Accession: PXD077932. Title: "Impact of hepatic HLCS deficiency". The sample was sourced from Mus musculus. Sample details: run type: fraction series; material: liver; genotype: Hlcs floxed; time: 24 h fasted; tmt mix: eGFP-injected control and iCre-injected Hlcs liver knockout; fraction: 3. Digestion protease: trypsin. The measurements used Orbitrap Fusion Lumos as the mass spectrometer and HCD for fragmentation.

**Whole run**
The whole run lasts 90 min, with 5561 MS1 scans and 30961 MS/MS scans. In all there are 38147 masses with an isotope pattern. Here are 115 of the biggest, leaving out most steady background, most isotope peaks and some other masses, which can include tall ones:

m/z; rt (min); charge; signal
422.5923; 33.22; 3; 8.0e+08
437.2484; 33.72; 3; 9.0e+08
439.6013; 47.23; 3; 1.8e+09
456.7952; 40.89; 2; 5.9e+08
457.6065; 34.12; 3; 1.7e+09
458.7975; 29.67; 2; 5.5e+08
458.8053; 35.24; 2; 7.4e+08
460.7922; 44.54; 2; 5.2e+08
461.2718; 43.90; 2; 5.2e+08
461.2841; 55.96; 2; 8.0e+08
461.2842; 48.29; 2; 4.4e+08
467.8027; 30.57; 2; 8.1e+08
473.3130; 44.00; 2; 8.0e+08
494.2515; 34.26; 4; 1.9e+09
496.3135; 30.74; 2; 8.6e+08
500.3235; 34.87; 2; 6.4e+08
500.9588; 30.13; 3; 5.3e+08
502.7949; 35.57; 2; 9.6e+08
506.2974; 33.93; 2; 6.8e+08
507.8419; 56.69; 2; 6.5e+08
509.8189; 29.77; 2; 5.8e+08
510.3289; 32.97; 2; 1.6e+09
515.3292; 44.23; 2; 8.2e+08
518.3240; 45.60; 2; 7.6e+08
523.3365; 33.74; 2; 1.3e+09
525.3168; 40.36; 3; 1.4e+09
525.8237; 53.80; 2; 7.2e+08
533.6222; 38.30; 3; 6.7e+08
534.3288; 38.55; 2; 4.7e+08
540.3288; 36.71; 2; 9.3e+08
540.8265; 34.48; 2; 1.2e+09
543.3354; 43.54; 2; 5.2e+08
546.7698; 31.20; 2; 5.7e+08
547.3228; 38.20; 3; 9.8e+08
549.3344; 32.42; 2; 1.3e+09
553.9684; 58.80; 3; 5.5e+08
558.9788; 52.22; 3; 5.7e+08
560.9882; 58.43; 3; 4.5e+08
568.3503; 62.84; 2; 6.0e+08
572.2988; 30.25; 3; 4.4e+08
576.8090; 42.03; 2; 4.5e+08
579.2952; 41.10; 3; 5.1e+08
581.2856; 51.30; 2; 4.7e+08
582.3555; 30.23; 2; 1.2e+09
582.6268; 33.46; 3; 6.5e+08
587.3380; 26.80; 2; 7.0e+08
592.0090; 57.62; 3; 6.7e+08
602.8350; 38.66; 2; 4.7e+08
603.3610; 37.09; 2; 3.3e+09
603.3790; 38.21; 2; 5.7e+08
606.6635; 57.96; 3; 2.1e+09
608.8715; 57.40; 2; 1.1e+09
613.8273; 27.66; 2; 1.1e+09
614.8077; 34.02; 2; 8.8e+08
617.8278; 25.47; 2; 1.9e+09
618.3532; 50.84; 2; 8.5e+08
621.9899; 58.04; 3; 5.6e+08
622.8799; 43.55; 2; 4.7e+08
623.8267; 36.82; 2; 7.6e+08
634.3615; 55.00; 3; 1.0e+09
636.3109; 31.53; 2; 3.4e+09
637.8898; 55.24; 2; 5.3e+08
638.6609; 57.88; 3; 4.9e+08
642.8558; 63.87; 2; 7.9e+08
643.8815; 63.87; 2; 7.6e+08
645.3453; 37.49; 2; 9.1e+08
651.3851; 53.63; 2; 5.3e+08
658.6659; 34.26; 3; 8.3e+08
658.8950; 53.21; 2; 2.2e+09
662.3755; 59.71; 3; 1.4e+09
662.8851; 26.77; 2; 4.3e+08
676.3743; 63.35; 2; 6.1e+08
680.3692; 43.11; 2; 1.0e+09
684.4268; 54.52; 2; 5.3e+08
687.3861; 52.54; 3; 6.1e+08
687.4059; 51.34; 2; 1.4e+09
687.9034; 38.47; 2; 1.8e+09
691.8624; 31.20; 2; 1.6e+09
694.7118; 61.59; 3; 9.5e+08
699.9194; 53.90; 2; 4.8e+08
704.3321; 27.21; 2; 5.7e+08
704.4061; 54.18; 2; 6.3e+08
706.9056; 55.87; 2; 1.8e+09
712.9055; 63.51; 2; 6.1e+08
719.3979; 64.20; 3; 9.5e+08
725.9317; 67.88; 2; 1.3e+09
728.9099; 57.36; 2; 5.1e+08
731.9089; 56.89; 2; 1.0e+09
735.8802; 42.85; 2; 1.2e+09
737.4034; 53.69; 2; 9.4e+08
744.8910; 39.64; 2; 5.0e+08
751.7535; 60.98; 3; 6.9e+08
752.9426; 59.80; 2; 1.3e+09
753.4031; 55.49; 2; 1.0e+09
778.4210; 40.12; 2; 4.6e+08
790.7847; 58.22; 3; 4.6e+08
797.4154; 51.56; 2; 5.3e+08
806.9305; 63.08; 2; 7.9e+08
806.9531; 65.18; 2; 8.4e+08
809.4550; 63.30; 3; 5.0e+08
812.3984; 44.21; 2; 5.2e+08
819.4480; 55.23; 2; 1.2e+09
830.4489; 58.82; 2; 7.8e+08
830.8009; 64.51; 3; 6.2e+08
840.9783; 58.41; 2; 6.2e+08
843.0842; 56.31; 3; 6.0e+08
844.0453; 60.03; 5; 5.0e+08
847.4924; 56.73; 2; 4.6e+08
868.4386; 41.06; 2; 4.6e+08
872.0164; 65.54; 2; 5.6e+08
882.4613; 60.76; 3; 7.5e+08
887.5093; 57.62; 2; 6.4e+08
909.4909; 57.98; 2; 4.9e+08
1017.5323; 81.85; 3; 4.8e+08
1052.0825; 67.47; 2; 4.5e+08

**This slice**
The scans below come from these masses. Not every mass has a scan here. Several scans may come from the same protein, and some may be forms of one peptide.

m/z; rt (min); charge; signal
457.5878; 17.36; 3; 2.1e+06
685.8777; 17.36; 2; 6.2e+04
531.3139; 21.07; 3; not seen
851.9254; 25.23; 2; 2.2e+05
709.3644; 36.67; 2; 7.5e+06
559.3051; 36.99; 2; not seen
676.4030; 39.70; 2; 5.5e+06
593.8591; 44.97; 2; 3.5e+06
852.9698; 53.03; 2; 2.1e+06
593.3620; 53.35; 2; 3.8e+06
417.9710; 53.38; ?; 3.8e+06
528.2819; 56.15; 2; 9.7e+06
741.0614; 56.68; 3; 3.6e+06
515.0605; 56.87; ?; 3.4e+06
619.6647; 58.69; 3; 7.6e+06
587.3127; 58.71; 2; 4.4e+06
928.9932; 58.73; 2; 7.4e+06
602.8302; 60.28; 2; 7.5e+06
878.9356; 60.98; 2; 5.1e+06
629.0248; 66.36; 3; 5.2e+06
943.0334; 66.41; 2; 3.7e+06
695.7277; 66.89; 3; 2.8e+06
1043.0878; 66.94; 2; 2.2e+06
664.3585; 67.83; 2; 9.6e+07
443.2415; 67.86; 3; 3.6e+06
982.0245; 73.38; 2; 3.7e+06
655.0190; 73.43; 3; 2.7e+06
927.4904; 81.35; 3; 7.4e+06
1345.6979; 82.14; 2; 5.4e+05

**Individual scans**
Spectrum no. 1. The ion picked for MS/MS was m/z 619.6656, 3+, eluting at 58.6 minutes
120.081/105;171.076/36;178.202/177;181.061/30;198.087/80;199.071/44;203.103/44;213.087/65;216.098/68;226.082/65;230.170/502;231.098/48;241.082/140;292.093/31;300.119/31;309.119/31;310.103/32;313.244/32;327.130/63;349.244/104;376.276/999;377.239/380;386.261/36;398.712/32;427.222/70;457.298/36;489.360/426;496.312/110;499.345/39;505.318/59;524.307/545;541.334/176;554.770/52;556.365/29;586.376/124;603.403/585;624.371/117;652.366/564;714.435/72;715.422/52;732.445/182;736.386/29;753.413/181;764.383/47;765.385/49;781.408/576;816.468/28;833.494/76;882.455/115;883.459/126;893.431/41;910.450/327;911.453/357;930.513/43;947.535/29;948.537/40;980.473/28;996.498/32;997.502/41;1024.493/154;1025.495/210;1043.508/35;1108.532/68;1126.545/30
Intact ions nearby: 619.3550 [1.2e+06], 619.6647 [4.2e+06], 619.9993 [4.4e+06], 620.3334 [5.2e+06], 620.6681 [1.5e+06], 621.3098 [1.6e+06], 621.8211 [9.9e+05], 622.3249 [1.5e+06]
Peptide matches:
1. [TMT6plex]-FFQEENTENLK[TMT6plex] | near certain, 99%
Source protein: 26S proteasome non-ATPase regulatory subunit 12 (Psmd12, Q9D8W5)
Peaks accounted for: 376.276 y1, 603.403 y3, 781.408 b4, 652.366 b3, 524.307 b2, 230.170 cleaved tag, 489.360 y2, 377.239 b1, 911.453 b5 isotope, 910.450 b5, 732.445 y4, 753.413 a4, 1024.493 b6, 883.459 a5 isotope, 586.376 y3-NH3, 624.371 a3, 882.455 a5, 496.312 a2, 120.081 immonium F, 349.244 a1, 198.087 internal-NT-H2O, 833.494 y5, 714.435 y4-H2O, 216.098 internal-NT, 213.087 internal-TE-H2O, 715.422 y4-NH3, 231.098 internal-TE, 764.383 b4-NH3, 203.103 internal-TE-CO, 930.513 y6-NH3, 893.431 b5-NH3, 996.498 a6, 947.535 y6, 816.468 y5-NH3

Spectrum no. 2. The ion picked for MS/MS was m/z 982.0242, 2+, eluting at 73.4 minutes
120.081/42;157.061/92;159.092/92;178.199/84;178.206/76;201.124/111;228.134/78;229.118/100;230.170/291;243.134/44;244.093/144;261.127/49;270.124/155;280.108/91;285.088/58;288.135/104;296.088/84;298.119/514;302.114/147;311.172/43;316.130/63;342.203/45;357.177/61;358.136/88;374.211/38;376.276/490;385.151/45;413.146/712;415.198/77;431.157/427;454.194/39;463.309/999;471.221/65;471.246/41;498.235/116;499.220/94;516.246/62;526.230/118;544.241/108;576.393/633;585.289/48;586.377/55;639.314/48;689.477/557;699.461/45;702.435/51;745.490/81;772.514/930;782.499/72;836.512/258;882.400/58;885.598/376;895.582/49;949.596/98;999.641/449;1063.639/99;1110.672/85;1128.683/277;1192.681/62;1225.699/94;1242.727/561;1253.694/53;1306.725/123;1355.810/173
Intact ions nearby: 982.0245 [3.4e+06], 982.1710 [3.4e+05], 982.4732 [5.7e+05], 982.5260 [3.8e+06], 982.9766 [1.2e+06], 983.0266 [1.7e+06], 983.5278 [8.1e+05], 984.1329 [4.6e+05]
Peptide matches:
1. EWDLLNENIM[Oxidation]LLSK[TMT6plex] | near certain, 99%
Source protein: 26S proteasome non-ATPase regulatory subunit 12 (Psmd12, Q9D8W5)
Peaks accounted for: 463.309 y2, 772.514 y5-CH4SO, 413.146 b3-H2O, 576.393 y3, 1242.727 y9-CH4SO, 689.477 y4, 298.119 b2-H2O, 376.276 y1, 999.641 y7-CH4SO, 431.157 b3, 885.598 y6-CH4SO, 230.170 cleaved tag, 1128.683 y8-CH4SO, 836.512 y5, 1355.810 y10-CH4SO, 302.114 internal-WD, 244.093 internal-NE, 1306.725 y9, 526.230 b4-H2O, 201.124 internal-LS, 544.241 b4, 288.135 a2, 229.118 internal-DL, 1063.639 y7, 949.596 y6, 159.092 immonium W, 358.136 internal-NEN, 228.134 internal-LN, 415.198 internal-WDL, 471.221 internal-LNEN, 316.130 b2, 516.246 a4, 1192.681 y8, 357.177 internal-LNE, 882.400 b7-H2O, 261.127 internal-IM[Oxidation], 639.314 b5-H2O, 342.203 internal-DLL, 374.211 internal-IM[Oxidation]L

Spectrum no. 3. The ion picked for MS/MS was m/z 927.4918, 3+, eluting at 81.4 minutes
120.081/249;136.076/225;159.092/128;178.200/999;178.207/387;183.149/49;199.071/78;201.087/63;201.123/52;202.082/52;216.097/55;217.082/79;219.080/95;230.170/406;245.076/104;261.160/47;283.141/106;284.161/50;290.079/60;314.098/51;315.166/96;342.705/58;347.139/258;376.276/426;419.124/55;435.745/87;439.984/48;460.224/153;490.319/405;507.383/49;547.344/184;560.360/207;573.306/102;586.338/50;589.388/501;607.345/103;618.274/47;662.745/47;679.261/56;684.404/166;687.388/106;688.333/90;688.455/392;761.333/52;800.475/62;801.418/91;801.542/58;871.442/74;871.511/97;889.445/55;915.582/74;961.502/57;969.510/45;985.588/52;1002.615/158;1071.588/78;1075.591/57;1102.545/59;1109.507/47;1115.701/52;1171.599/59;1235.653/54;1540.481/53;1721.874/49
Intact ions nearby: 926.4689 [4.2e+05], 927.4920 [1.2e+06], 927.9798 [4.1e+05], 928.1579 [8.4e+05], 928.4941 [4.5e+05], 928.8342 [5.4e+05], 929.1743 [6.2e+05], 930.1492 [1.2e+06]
Peptide matches:
1. M[Oxidation]AQLLDLSVDESEAFLSNLVVNK[TMT6plex] | near certain, 99%
Source protein: 26S proteasome non-ATPase regulatory subunit 12 (Psmd12, Q9D8W5)
Peaks accounted for: 589.388 y3, 376.276 y1, 230.170 cleaved tag, 490.319 y2, 688.455 y4, 347.139 b3, 120.081 immonium F, 1002.615 y7, 460.224 b4, 283.141 b3-CH4SO, 573.306 b5, 315.166 internal-LSN, 219.080 b2, 801.418 b7, 688.333 b6, 915.582 y6, 1102.545 b10, 801.542 y5, 985.588 y7-NH3, 1115.701 y8, 969.510 b9-H2O

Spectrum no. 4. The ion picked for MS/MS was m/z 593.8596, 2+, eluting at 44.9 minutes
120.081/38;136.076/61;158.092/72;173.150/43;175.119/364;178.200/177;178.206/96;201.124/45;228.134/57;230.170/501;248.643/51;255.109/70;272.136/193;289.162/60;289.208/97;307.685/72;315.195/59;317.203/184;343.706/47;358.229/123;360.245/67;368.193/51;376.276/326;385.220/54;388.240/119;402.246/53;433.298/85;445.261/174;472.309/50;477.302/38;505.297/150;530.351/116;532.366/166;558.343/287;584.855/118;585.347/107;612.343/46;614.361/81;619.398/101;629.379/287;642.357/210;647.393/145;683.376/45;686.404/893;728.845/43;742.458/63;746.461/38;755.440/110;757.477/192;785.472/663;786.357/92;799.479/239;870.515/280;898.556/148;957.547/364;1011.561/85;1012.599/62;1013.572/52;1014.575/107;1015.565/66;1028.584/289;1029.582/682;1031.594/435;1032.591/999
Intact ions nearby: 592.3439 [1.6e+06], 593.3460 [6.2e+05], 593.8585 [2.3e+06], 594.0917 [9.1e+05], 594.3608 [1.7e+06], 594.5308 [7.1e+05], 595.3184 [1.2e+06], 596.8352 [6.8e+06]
Peptide matches:
1. [TMT6plex]-SAGLAGVINR | near certain, 99%
Source protein: Hexokinase-4 (Gck, P52792)
Peaks accounted for: 686.404 b6, 785.472 b7, 230.170 cleaved tag, 175.119 y1, 558.343 b4, 629.379 b5, 870.515 y9, 799.479 y8, 272.136 y2-NH3, 757.477 a7, 317.203 b1, 445.261 b3, 898.556 b8, 388.240 b2, 584.855 prec-H2O++, 530.351 a4, 585.347 prec-NH3++, 289.208 a1, 158.092 y1-NH3, 360.245 a2, 742.458 y7, 1012.599 b9, 289.162 y2, 228.134 internal-IN, 385.220 y3-NH3, 402.246 y3, 612.343 y6-NH3

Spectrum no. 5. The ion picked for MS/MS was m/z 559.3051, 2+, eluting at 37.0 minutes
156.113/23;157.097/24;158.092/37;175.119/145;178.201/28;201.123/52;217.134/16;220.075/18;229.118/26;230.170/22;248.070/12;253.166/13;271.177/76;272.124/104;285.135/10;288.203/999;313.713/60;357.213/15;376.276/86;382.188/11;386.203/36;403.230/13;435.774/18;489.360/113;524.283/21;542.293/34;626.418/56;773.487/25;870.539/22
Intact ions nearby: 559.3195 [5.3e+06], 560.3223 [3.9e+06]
Peptide matches:
1. C[Carbamidomethyl]SPFHLK[TMT6plex] | near certain, 99%
Source protein: Kynurenine 3-monooxygenase (Kmo, Q91WN4)
Peaks accounted for: 489.360 y2, 376.276 y1, 626.418 y3, 773.487 y4, 870.539 y5, 230.170 cleaved tag, 220.075 a2, 435.774 y5++, 248.070 b2

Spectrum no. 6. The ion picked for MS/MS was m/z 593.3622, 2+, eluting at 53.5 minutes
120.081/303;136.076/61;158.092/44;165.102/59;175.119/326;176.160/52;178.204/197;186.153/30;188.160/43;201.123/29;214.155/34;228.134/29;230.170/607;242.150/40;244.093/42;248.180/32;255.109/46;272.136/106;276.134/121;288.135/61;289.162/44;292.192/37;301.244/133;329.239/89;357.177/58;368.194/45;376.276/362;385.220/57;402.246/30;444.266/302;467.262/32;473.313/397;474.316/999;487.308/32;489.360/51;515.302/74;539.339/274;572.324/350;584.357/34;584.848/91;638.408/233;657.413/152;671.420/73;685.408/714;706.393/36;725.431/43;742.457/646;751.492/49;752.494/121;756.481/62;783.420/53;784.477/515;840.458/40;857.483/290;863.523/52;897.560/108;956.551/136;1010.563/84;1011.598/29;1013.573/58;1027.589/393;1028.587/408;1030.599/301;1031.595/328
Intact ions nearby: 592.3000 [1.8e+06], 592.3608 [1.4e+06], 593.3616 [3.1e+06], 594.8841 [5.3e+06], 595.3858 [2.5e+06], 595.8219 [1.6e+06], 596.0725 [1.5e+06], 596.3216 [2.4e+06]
Peptide matches:
1. [TMT6plex]-VDAGLVLNR | near certain, 99%
Source protein: Serine hydrolase-like protein (Serhl, Q9EPB5)
Peaks accounted for: 685.408 b5, 742.457 y7, 230.170 cleaved tag, 784.477 b6, 572.324 b4, 175.119 y1, 444.266 b2, 857.483 y8, 657.413 a5, 301.244 a1, 897.560 b7, 272.136 y2-NH3, 584.848 prec-NH3++, 329.239 b1, 515.302 b3, 671.420 y6, 756.481 a6, 357.177 internal-DAGL, 385.220 y3-NH3, 289.162 y2, 158.092 y1-NH3, 725.431 y7-NH3, 244.093 internal-DAG, 242.150 internal-AGL, 840.458 y8-NH3, 584.357 prec-H2O++, 487.308 a3, 402.246 y3, 1011.598 b8

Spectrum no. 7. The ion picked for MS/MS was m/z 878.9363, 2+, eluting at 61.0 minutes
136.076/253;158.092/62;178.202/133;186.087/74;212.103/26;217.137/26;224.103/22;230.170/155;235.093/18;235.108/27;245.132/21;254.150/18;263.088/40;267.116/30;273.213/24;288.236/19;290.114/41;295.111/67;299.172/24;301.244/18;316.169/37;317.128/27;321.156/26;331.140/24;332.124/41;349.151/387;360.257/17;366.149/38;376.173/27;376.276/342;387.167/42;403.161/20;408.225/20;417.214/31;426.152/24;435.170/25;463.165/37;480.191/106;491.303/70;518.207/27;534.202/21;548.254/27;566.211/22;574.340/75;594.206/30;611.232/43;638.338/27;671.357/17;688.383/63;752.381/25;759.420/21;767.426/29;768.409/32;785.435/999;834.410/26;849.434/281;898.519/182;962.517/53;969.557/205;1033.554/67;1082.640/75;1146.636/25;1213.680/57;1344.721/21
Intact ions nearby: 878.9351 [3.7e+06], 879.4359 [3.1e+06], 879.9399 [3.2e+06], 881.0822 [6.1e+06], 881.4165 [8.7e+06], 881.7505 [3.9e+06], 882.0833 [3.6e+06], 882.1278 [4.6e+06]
Peptide matches:
1. NAYMMIALPNM[Oxidation]DK[TMT6plex] | near certain, 99%
Source protein: Kynurenine 3-monooxygenase (Kmo, Q91WN4)
Peaks accounted for: 785.435 y5-CH4SO, 349.151 b3, 376.276 y1, 849.434 y5, 136.076 immonium Y, 969.557 y7-CH4SO, 898.519 y6-CH4SO, 230.170 cleaved tag, 480.191 b4, 1082.640 y8-CH4SO, 574.340 y3-CH4SO, 186.087 b2, 491.303 y2, 1033.554 y7, 295.111 internal-YM, 688.383 y4-CH4SO, 158.092 a2, 1213.680 y9-CH4SO, 962.517 y6, 611.232 b5, 332.124 b3-NH3, 263.088 internal-MM, 366.149 internal-AYM, 316.169 internal-MIA, 463.165 b4-NH3, 594.206 b5-NH3, 267.116 internal-YM-CO, 638.338 y3, 235.108 internal-AY, 376.173 internal-MMI, 321.156 a3, 217.137 internal-MI-CO, 212.103 internal-PN, 1146.636 y8, 752.381 y4, 426.152 internal-YMM, 331.140 b3-H2O, 1344.721 y10-CH4SO, 245.132 internal-MI, 235.093 internal-MM-CO

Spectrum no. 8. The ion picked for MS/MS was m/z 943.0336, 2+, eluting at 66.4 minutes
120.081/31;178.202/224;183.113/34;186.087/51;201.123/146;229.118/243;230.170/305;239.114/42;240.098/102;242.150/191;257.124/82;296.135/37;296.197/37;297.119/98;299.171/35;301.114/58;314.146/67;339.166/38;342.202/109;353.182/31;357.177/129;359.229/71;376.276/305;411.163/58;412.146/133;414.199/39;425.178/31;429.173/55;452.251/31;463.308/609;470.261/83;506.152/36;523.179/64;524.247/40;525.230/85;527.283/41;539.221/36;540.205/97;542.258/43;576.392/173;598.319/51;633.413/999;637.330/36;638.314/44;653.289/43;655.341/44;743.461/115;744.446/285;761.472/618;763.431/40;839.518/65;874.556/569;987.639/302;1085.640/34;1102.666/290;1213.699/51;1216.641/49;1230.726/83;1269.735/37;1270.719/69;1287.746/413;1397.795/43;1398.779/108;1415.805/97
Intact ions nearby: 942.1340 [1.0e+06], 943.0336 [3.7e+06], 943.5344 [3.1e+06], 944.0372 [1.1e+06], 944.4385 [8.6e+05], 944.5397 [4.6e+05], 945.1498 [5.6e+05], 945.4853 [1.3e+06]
Peptide matches:
1. LDLQQGQDLLQGLSK[TMT6plex] | near certain, 99%
Source protein: Putative helicase MOV-10 (Mov10, P23249)
Peaks accounted for: 633.413 y4, 761.472 y5, 463.308 y2, 874.556 y6, 1287.746 y10, 376.276 y1, 230.170 cleaved tag, 987.639 y7, 1102.666 y8, 744.446 y5-NH3, 229.118 b2, 242.150 internal-LQ, 576.392 y3, 201.123 a2, 357.177 internal-DLQ, 743.461 y5-H2O, 342.202 b3, 1398.779 y11-NH3, 1415.805 y11, 470.261 b4, 1230.726 y9, 257.124 internal-QQ, 1270.719 y10-NH3, 314.146 internal-QQG, 301.114 internal-GQD, 429.173 internal-QGQD, 1213.699 y9-NH3, 598.319 b5, 186.087 internal-QG, 655.341 b6, 638.314 b6-NH3, 1397.795 y11-H2O, 763.431 y12-H2O++, 414.199 internal-GQDL, 1269.735 y10-H2O, 637.330 b6-H2O, 299.171 internal-LQG, 1085.640 y8-NH3, 452.251 b4-H2O

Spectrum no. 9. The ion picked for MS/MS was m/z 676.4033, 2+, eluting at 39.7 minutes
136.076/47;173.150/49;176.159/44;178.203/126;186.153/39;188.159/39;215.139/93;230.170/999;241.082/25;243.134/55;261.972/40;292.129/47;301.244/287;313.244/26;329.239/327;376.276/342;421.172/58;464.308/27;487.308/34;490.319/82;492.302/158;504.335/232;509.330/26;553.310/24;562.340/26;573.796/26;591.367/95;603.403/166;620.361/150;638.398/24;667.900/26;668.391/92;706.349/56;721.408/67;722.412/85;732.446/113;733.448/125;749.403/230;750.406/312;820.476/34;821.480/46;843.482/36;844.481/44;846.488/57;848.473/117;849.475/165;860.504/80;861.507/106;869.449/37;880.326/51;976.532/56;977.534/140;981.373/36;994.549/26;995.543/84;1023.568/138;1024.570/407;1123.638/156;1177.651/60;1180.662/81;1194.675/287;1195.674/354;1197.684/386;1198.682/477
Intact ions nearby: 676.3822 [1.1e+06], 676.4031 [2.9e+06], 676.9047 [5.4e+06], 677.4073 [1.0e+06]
Peptide matches:
1. [TMT6plex]-VYQEVQK[TMT6plex] | near certain, 99%
Source protein: Small ribosomal subunit protein uS15m (Mrps15, Q9DC71)
Peaks accounted for: 230.170 cleaved tag, 376.276 y1, 329.239 b1, 301.244 a1, 504.335 y2, 749.403 b4, 603.403 y3, 492.302 b2, 620.361 b3, 1023.568 y6, 848.473 b5, 732.446 y4, 860.504 y5, 721.408 a4, 421.172 internal-YQE, 976.532 b6, 136.076 immonium Y, 843.482 y5-NH3, 820.476 a5, 487.308 y2-NH3, 464.308 a2

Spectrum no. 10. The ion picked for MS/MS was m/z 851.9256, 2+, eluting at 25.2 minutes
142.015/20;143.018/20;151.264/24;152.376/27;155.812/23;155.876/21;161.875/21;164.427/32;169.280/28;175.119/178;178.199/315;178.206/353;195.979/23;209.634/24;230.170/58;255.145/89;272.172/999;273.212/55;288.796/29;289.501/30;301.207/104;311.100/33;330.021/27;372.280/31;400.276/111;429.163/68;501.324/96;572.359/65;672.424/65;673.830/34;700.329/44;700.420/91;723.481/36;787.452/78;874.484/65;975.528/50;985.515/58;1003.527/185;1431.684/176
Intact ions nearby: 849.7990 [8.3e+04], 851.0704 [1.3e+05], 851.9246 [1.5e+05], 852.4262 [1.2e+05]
Peptide matches:
1. [TMT6plex]-AVTAQSSEPSEDPR | near certain, 99%
Source protein: Kinase (Itpkb, B2RXC2)
Peaks accounted for: 272.172 y2, 1003.527 b8, 175.119 y1, 1431.684 b12, 400.276 b2, 301.207 b1, 501.324 b3, 700.420 b5, 255.145 y2-NH3, 787.452 b6, 429.163 internal-PSED, 874.484 b7, 572.359 b4, 672.424 a5, 985.515 b8-H2O, 230.170 cleaved tag, 273.212 a1, 975.528 a8, 700.329 y6, 372.280 a2

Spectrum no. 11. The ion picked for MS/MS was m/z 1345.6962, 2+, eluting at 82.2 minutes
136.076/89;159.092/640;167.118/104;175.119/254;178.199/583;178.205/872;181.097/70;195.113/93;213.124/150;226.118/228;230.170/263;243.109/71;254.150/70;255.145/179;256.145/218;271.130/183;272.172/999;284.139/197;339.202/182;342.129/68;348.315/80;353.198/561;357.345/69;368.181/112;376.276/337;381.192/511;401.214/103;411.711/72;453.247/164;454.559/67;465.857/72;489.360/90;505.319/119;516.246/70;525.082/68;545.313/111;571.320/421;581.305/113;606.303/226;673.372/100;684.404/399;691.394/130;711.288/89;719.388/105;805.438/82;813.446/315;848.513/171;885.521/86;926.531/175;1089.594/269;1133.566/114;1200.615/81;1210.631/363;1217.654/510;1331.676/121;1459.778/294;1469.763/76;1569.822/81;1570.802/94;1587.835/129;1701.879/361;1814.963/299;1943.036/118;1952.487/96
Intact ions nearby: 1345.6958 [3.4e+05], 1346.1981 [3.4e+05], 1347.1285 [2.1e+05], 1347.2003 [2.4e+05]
Peptide matches: no peptide assigned

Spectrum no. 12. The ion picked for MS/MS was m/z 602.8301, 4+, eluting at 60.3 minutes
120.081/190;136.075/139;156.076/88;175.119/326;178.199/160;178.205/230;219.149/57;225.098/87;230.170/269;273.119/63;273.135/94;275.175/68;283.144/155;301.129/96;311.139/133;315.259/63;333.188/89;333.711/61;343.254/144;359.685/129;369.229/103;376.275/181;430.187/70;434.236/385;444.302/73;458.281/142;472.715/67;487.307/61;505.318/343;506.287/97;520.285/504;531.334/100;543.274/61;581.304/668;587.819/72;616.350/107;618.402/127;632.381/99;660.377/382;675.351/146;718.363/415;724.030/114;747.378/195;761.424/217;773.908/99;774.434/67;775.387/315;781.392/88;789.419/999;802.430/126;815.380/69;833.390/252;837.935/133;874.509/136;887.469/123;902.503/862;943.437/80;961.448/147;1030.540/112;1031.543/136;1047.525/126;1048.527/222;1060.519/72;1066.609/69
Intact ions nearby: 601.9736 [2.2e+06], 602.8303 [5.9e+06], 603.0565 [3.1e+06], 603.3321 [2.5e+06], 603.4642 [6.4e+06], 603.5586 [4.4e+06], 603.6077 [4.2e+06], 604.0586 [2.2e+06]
Peptide matches: unidentified

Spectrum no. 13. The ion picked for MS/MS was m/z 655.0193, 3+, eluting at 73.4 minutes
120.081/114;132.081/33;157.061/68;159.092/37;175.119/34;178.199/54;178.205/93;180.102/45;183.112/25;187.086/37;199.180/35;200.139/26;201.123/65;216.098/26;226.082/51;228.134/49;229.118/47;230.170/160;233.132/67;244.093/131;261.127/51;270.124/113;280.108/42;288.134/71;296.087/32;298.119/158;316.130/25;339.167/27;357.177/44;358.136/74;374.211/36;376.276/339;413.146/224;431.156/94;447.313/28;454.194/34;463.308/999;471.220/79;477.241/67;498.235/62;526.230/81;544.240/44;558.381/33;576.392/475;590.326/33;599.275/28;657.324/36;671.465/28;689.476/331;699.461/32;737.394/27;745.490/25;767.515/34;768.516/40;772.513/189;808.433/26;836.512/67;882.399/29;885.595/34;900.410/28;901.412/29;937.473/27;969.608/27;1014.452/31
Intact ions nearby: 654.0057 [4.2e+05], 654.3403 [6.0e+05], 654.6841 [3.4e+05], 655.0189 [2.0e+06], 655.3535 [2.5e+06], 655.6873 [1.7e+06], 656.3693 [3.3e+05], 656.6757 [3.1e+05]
The same neutral mass as scan 2, in a different charge state and at about the same time. The peaks in common include scan 2's b2, b3, b4, y1, y2, y3, y4 and y5.
Peptide matches:
1. EWDLLNENIM[Oxidation]LLSK[TMT6plex] | near certain, 99%
Source protein: 26S proteasome non-ATPase regulatory subunit 12 (Psmd12, Q9D8W5)
Peaks accounted for: 463.308 y2, 576.392 y3, 376.276 y1, 689.476 y4, 413.146 b3-H2O, 772.513 y5-CH4SO, 230.170 cleaved tag, 298.119 b2-H2O, 244.093 internal-NE, 431.156 b3, 526.230 b4-H2O, 471.220 internal-LNEN, 358.136 internal-NEN, 288.134 a2, 233.132 internal-IM[Oxidation]-CO, 836.512 y5, 201.123 internal-LS, 226.082 internal-NE-H2O, 261.127 internal-IM[Oxidation], 228.134 internal-LN, 229.118 internal-DL, 544.240 b4, 357.177 internal-LNE, 159.092 immonium W, 657.324 b5, 374.211 internal-IM[Oxidation]L, 885.595 y6-CH4SO, 558.381 y3-H2O, 1014.452 b8, 901.412 b7 isotope, 882.399 b7-H2O, 671.465 y4-H2O, 900.410 b7, 339.167 internal-LNE-H2O, 200.139 internal-LN-CO, 216.098 internal-NE-CO, 183.112 internal-LS-H2O, 316.130 b2

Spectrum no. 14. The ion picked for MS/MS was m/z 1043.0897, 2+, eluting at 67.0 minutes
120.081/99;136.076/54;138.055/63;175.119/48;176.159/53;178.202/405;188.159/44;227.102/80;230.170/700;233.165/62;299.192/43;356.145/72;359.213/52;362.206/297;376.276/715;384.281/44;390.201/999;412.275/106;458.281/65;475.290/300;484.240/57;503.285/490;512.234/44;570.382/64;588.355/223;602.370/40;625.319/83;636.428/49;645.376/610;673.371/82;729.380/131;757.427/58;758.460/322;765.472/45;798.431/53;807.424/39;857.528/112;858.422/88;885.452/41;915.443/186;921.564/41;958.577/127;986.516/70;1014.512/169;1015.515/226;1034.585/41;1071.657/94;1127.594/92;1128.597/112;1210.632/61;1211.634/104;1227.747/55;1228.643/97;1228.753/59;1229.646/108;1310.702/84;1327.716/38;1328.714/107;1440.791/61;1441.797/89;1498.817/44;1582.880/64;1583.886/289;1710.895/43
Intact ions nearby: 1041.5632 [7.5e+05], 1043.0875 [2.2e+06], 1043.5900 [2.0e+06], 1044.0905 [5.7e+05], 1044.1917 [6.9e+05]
Peptide matches:
1. [TMT6plex]-C[Carbamidomethyl]IPEEGVLTVLGPDK[TMT6plex] | near certain, 99%
Source protein: Kynurenine 3-monooxygenase (Kmo, Q91WN4)
Peaks accounted for: 390.201 b1, 376.276 y1, 230.170 cleaved tag, 645.376 y4, 503.285 b2, 758.460 y5, 475.290 a2, 362.206 a1, 588.355 y3, 915.443 b6, 1014.512 b7, 729.380 b4, 958.577 y7, 857.528 y6, 1128.597 b8 isotope, 1229.646 b9 isotope, 1228.643 b9, 1071.657 y8, 1127.594 b8, 1441.797 b11 isotope, 858.422 b5, 625.319 internal-PEEGVL, 227.102 internal-PE, 356.145 internal-PEE, 986.516 a7, 1582.880 y13, 1440.791 b11, 1210.632 b9-H2O, 1228.753 y10 isotope, 1227.747 y10, 512.234 internal-PEEGV, 1327.716 b10

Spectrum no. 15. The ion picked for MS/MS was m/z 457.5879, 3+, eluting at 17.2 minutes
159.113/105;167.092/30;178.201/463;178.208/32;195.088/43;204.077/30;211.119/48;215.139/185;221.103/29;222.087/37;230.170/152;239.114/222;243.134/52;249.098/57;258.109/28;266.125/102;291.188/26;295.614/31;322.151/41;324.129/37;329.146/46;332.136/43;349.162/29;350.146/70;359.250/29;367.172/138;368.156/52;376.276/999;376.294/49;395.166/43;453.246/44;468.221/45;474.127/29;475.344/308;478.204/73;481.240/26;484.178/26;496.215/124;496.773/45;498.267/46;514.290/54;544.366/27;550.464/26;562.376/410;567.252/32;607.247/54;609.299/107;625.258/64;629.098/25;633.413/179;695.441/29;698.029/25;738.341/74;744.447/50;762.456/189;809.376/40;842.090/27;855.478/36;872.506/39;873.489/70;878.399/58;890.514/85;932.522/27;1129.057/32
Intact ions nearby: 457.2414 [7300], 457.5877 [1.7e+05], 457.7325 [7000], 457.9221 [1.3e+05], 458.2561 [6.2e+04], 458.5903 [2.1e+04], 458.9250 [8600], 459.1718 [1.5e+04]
Peptide matches:
1. LETHQEASVK[TMT6plex] | near certain, 99%
Source protein: Hexokinase-4 (Gck, P52792)
Peaks accounted for: 376.276 y1, 562.376 y3, 475.344 y2, 239.114 internal-TH, 762.456 y5, 215.139 a2, 633.413 y4, 230.170 cleaved tag, 367.172 internal-THQ, 496.215 internal-ETHQ, 609.299 b5, 266.125 internal-HQ, 890.514 y6, 738.341 b6, 350.146 internal-ETH-H2O, 873.489 y6-NH3, 878.399 b8-H2O, 514.290 y7++, 243.134 b2, 368.156 internal-ETH, 744.447 y5-H2O, 211.119 internal-TH-CO, 329.146 internal-QEA, 453.246 a4, 395.166 internal-HQE, 809.376 b7, 872.506 y6-H2O, 221.103 internal-TH-H2O, 349.162 internal-THQ-H2O, 359.250 y1-NH3, 258.109 internal-QE, 544.366 y3-H2O, 481.240 b4

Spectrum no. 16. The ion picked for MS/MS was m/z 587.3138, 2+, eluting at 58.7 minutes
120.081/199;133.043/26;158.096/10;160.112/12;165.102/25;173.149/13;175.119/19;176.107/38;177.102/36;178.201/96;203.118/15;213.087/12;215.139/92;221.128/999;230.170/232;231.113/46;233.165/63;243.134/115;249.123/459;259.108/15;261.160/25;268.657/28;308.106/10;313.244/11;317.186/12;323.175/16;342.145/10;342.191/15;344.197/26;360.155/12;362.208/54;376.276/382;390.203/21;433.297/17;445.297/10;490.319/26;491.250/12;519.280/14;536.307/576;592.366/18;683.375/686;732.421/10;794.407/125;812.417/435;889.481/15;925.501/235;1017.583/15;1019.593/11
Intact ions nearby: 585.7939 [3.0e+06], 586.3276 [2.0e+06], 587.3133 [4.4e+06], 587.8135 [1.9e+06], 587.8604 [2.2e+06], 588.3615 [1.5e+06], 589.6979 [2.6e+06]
Peptide matches:
1. TFLEFC[Carbamidomethyl]K[TMT6plex] | near certain, 99%
Source protein: Putative helicase MOV-10 (Mov10, P23249)
Peaks accounted for: 221.128 a2, 683.375 y3, 536.307 y2, 249.123 b2, 812.417 y4, 376.276 y1, 925.501 y5, 230.170 cleaved tag, 120.081 immonium F, 794.407 y4-H2O, 243.134 internal-LE, 215.139 internal-LE-CO, 233.165 internal-FL-CO, 362.208 b3, 231.113 b2-H2O, 344.197 b3-H2O, 133.043 immonium C(cam), 261.160 internal-FL, 390.203 internal-FLE, 519.280 y2-NH3, 491.250 b4, 308.106 internal-FC[Carbamidomethyl]

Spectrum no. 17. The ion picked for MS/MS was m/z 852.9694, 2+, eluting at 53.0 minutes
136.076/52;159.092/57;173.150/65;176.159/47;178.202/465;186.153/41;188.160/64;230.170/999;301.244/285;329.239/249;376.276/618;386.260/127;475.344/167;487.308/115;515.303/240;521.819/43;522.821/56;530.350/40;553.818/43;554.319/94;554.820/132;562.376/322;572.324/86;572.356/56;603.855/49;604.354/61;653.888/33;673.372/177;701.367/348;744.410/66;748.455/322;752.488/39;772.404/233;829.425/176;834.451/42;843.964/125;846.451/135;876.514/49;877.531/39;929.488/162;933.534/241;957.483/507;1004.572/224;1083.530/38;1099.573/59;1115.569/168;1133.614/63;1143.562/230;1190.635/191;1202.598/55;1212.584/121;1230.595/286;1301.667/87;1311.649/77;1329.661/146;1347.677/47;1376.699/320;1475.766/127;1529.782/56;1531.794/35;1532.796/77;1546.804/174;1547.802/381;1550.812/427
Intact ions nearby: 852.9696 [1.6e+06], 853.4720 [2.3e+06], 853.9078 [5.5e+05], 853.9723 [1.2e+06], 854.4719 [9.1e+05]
Peptide matches:
1. [TMT6plex]-VGEGEAGQWSVK[TMT6plex] | near certain, 99%
Source protein: Hexokinase-4 (Gck, P52792)
Peaks accounted for: 230.170 cleaved tag, 376.276 y1, 957.483 b8, 701.367 b5, 562.376 y3, 748.455 y4, 1376.699 y11, 1230.595 b10, 301.244 a1, 329.239 b1, 933.534 y6, 515.303 b3, 772.404 b6, 1143.562 b9, 1004.572 y7, 1190.635 y9, 673.372 a5, 829.425 b7, 1115.569 a9, 475.344 y2, 929.488 a8, 1329.661 b11, 386.260 b2, 843.964 prec-H2O++, 1212.584 b10-H2O, 487.308 a3, 554.319 b4-H2O, 1301.667 y10-H2O, 572.324 b4, 1311.649 b11-H2O, 744.410 a6, 1133.614 y8, 159.092 immonium W, 1202.598 a10, 876.514 y5

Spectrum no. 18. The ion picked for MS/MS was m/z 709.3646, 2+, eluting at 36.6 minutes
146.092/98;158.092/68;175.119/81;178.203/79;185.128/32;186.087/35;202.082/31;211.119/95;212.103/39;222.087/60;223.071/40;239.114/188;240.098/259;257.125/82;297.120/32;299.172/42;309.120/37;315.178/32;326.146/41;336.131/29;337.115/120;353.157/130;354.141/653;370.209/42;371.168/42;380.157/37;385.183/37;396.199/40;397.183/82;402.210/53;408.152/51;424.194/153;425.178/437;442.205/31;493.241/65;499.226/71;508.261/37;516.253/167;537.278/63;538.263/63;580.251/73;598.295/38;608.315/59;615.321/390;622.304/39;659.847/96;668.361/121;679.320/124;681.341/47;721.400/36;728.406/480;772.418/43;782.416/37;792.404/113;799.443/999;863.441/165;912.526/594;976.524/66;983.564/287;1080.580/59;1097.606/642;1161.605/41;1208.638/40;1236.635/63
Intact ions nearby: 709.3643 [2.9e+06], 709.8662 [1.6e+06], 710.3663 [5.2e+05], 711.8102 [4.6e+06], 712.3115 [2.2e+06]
Peptide matches:
1. QQNALAIVNSGM[Oxidation]R | near certain, 99%
Source protein: Aldehyde oxidase 1 (Aox1, O54754)
Peaks accounted for: 799.443 y8-CH4SO, 354.141 b3-NH3, 1097.606 y11-CH4SO, 912.526 y9-CH4SO, 728.406 y7-CH4SO, 425.178 b4-NH3, 615.321 y6-CH4SO, 983.564 y10-CH4SO, 240.098 b2-NH3, 239.114 b2-H2O, 516.253 y5-CH4SO, 863.441 y8, 424.194 b4-H2O, 353.157 b3-H2O, 679.320 y6, 792.404 y7, 257.125 b2, 175.119 y1, 580.251 y5, 158.092 y1-NH3, 976.524 y9, 538.263 b5-NH3, 537.278 b5-H2O, 608.315 b6-H2O, 402.210 y4-CH4SO, 370.209 internal-NALA, 371.168 b3, 299.172 internal-NAL, 1161.605 y11, 721.400 b7-H2O, 315.178 y3-CH4SO, 442.205 b4

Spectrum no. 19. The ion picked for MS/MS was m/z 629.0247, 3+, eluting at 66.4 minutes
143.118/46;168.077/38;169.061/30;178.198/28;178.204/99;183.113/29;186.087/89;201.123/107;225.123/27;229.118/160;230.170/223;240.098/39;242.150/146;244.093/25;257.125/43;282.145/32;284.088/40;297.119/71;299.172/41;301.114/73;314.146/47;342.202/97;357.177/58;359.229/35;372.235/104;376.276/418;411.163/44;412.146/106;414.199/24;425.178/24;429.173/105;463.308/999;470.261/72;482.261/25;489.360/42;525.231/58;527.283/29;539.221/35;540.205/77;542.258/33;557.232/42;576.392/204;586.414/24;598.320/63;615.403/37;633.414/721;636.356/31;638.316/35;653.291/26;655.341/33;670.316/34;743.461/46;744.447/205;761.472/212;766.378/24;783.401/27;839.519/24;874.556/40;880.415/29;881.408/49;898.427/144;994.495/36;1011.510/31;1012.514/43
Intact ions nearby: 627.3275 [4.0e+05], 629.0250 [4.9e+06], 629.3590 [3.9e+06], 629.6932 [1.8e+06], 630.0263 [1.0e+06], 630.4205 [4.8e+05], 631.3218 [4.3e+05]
Same neutral mass as scan 8, in a different charge state and at about the same time. The peaks in common include scan 8's b5, b6, y1, y2, y3, y4, y5 and y6.
Peptide matches:
1. LDLQQGQDLLQGLSK[TMT6plex] | near certain, 99%
Source protein: Putative helicase MOV-10 (Mov10, P23249)
Peaks accounted for: 463.308 y2, 633.414 y4, 376.276 y1, 230.170 cleaved tag, 761.472 y5, 744.447 y5-NH3, 576.392 y3, 229.118 b2, 242.150 internal-LQ, 898.427 b8, 201.123 a2, 429.173 internal-QGQD, 372.235 y5-H2O++, 342.202 b3, 186.087 internal-QG, 301.114 internal-GQD, 470.261 b4, 598.320 b5, 357.177 internal-DLQ, 881.408 b8-NH3, 314.146 internal-QQG, 743.461 y5-H2O, 257.125 internal-QQ, 299.172 internal-LQG, 874.556 y6, 615.403 y4-H2O, 638.316 b6-NH3, 655.341 b6, 1011.510 b9, 880.415 b8-H2O, 783.401 b7, 244.093 internal-QD, 766.378 b7-NH3, 414.199 internal-GQDL

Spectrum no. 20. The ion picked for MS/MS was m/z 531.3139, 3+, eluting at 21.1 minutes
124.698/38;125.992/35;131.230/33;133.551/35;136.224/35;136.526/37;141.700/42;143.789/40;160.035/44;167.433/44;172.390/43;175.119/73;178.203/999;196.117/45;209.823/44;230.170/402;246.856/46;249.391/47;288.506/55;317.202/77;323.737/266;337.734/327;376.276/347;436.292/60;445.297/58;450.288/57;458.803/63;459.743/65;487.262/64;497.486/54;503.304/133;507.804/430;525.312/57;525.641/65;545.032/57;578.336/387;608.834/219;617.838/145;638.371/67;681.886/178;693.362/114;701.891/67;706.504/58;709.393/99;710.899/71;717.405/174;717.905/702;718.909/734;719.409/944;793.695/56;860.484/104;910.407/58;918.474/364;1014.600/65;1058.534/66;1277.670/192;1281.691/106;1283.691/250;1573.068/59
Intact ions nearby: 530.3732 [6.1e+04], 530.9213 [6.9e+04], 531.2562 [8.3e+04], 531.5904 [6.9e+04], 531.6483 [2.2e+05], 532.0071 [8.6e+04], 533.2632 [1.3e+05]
Peptide matches:
1. [TMT6plex]-SK[TMT6plex]PQDSDK[TMT6plex] | near certain, 98%
Source protein: Guided entry of tail-anchored proteins factor CAMLG (Camlg, P49070)
Peaks accounted for: 507.804 b5++, 230.170 cleaved tag, 578.336 y3, 918.474 y6, 376.276 y1, 337.734 b2++, 608.834 b7++, 693.362 y4, 317.202 b1, 638.371 y7++, 525.641 prec-NH3+++, 459.743 y6++, 1014.600 b5, 450.288 b4++, 525.312 prec-H2O+++

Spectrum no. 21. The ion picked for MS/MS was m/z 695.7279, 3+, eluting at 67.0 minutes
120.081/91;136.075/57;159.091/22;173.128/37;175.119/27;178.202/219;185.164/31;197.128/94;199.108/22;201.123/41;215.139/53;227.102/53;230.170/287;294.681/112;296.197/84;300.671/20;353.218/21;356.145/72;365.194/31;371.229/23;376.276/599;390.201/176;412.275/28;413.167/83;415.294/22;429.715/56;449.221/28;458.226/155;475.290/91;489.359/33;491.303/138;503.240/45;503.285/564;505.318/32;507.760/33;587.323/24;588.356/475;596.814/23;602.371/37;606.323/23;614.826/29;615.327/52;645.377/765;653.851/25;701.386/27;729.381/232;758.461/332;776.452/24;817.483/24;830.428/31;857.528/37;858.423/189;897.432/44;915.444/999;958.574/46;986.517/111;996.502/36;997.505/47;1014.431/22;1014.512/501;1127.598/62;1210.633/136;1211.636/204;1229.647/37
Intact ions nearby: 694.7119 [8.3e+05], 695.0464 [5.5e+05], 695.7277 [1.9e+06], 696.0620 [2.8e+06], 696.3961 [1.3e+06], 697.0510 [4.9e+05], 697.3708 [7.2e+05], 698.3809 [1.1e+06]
The same neutral mass as scan 14, at another charge and at about the same time. Recurring here: that scan's b7, b8, y1, y3, y4, y5, y6 and y7.
Peptide matches:
1. [TMT6plex]-C[Carbamidomethyl]IPEEGVLTVLGPDK[TMT6plex] | near certain, 99%
Source protein: Kynurenine 3-monooxygenase (Kmo, Q91WN4)
Peaks accounted for: 915.444 b6, 645.377 y4, 376.276 y1, 503.285 b2, 1014.512 b7, 588.356 y3, 758.461 y5, 230.170 cleaved tag, 729.381 b4, 858.423 b5, 390.201 b1, 491.303 y2, 1210.633 b9-H2O, 294.681 y3++, 986.517 a7, 197.128 internal-LT-H2O, 475.290 a2, 413.167 internal-PEEG, 356.145 internal-PEE, 1127.598 b8, 227.102 internal-PE, 215.139 internal-LT, 958.574 y7, 897.432 b6-H2O, 201.123 internal-TV, 173.128 internal-TV-CO, 857.528 y6, 996.502 b7-H2O, 830.428 a5, 701.386 a4, 371.229 internal-GVLT, 199.108 internal-PE-CO

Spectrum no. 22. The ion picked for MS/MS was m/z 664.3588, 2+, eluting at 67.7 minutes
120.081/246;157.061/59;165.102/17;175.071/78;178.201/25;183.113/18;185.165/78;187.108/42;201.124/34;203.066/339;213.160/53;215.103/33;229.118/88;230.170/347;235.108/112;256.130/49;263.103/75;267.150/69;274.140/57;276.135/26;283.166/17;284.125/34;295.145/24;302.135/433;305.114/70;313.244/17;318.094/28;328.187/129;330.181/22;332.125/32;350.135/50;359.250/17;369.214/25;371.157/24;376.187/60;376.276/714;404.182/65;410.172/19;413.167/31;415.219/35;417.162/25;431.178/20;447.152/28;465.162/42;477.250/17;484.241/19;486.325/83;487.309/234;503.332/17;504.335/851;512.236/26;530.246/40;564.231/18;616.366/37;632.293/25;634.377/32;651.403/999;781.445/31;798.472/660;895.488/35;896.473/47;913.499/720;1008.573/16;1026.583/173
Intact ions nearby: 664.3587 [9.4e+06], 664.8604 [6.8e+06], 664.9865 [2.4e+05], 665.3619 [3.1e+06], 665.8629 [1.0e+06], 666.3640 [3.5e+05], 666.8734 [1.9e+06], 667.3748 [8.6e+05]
Peptide matches:
1. SDVLDFFQK[TMT6plex] | near certain, 99%
Source protein: Kynurenine 3-monooxygenase (Kmo, Q91WN4)
Peaks accounted for: 651.403 y3, 504.335 y2, 913.499 y5, 376.276 y1, 798.472 y4, 302.135 b3, 230.170 cleaved tag, 203.066 b2, 120.081 immonium F, 487.309 y2-NH3, 1026.583 y6, 328.187 internal-DVL, 235.108 internal-DF-CO, 229.118 internal-LD, 486.325 y2-H2O, 175.071 a2, 185.165 internal-VL-CO, 263.103 internal-DF, 267.150 internal-FF-CO, 376.187 internal-LDF, 274.140 a3, 213.160 internal-VL, 896.473 y5-NH3, 187.108 internal-DV-CO, 530.246 b5, 895.488 y5-H2O, 415.219 b4, 284.125 b3-H2O, 201.124 internal-LD-CO, 215.103 internal-DV, 634.377 y3-NH3, 781.445 y4-NH3, 276.135 internal-FQ, 512.236 b5-H2O, 295.145 internal-FF, 410.172 internal-DFF, 359.250 y1-NH3, 1008.573 y6-H2O

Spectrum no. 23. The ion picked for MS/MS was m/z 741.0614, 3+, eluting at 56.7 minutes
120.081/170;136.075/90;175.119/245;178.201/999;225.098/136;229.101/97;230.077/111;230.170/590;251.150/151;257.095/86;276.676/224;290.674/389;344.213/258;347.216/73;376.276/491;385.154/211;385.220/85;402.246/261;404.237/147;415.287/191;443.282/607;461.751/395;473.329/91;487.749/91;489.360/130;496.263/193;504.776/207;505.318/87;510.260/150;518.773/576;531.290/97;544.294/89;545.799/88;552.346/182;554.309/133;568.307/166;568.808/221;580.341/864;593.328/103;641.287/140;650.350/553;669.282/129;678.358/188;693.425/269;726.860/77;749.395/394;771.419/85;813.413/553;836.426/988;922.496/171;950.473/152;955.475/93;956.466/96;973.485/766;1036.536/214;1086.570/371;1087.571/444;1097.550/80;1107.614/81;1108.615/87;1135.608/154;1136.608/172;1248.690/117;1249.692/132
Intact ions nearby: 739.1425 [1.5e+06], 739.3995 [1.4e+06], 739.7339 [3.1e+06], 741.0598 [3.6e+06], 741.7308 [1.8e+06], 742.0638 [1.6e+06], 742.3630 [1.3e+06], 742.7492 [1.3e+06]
Peptide matches:
1. [TMT6plex]-NVHINDNVLHSAFEVGAR | near certain, 99%
Source protein: GDP-L-fucose synthase (Gfus, P23591)
Peaks accounted for: 836.426 y8, 580.341 b3, 973.485 y9, 443.282 b2, 230.170 cleaved tag, 518.773 b7++, 650.350 y12++, 1087.571 y10 isotope, 461.751 b6++, 749.395 y7, 290.674 b3++, 1086.570 y10, 693.425 b4, 402.246 y4, 344.213 b1, 175.119 y1, 568.808 b8++ isotope, 1036.536 b7, 415.287 a2, 678.358 y6, 552.346 a3, 1136.608 b8 isotope, 922.496 b6, 120.081 immonium F, 568.307 b8++, 1135.608 b8, 251.150 internal-HI, 510.260 b7-NH3++, 404.237 b5++, 225.098 internal-HS, 1249.692 b9 isotope, 1248.690 b9, 230.077 internal-ND, 593.328 y11++, 531.290 y5, 956.466 y9-NH3, 955.475 y9-H2O, 1108.615 a8 isotope, 385.220 y4-NH3, 1107.614 a8, 347.216 b4++

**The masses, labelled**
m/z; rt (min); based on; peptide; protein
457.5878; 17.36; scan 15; LETHQEASVK[TMT6plex]; Gck
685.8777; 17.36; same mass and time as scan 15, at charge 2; LETHQEASVK[TMT6plex]; Gck
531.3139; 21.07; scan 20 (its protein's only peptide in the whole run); [TMT6plex]-SK[TMT6plex]PQDSDK[TMT6plex]; Camlg (rests on one peptide)
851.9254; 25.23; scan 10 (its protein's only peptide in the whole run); [TMT6plex]-AVTAQSSEPSEDPR; Itpkb (rests on one peptide)
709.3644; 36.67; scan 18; QQNALAIVNSGM[Oxidation]R; Aox1
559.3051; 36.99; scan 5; C[Carbamidomethyl]SPFHLK[TMT6plex]; Kmo
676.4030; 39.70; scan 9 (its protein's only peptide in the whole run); [TMT6plex]-VYQEVQK[TMT6plex]; Mrps15 (rests on one peptide)
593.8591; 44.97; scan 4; [TMT6plex]-SAGLAGVINR; Gck
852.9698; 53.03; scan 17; [TMT6plex]-VGEGEAGQWSVK[TMT6plex]; Gck
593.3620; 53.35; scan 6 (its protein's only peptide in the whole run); [TMT6plex]-VDAGLVLNR; Serhl (rests on one peptide)
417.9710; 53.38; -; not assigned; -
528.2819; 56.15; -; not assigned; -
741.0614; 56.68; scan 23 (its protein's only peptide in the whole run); [TMT6plex]-NVHINDNVLHSAFEVGAR; Gfus (rests on one peptide)
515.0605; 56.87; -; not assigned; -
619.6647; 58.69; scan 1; [TMT6plex]-FFQEENTENLK[TMT6plex]; Psmd12
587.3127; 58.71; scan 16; TFLEFC[Carbamidomethyl]K[TMT6plex]; Mov10
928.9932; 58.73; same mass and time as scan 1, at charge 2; [TMT6plex]-FFQEENTENLK[TMT6plex]; Psmd12
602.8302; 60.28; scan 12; not assigned; -
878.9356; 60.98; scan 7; NAYMMIALPNM[Oxidation]DK[TMT6plex]; Kmo
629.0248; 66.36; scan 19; LDLQQGQDLLQGLSK[TMT6plex]; Mov10
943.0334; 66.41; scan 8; LDLQQGQDLLQGLSK[TMT6plex]; Mov10
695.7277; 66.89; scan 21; [TMT6plex]-C[Carbamidomethyl]IPEEGVLTVLGPDK[TMT6plex]; Kmo
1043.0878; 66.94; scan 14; [TMT6plex]-C[Carbamidomethyl]IPEEGVLTVLGPDK[TMT6plex]; Kmo
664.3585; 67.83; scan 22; SDVLDFFQK[TMT6plex]; Kmo
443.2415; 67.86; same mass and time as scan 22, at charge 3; SDVLDFFQK[TMT6plex]; Kmo
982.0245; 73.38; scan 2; EWDLLNENIM[Oxidation]LLSK[TMT6plex]; Psmd12
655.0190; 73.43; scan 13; EWDLLNENIM[Oxidation]LLSK[TMT6plex]; Psmd12
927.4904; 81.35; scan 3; M[Oxidation]AQLLDLSVDESEAFLSNLVVNK[TMT6plex]; Psmd12
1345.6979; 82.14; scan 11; not assigned; -

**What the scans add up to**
- Scans 1, 2, 3 and 13: 3 peptides of 26S proteasome non-ATPase regulatory subunit 12 (Psmd12, Q9D8W5). These scans cover residues 79-92, 213-223 and 378-400 of its 456 residues.
- Scans 4, 15 and 17: 3 peptides of Hexokinase-4 (Gck, P52792). These scans cover residues 47-56, 91-102 and 383-392 of its 465 residues.
- Scans 5, 7, 14, 21 and 22: 4 peptides of Kynurenine 3-monooxygenase (Kmo, Q91WN4). These scans cover residues 139-153, 219-231, 251-259 and 290-296 of its 479 residues.
- Scans 8, 16 and 19: 2 peptides of Putative helicase MOV-10 (Mov10, P23249). These scans cover residues 934-940 and 954-968 of its 1004 residues.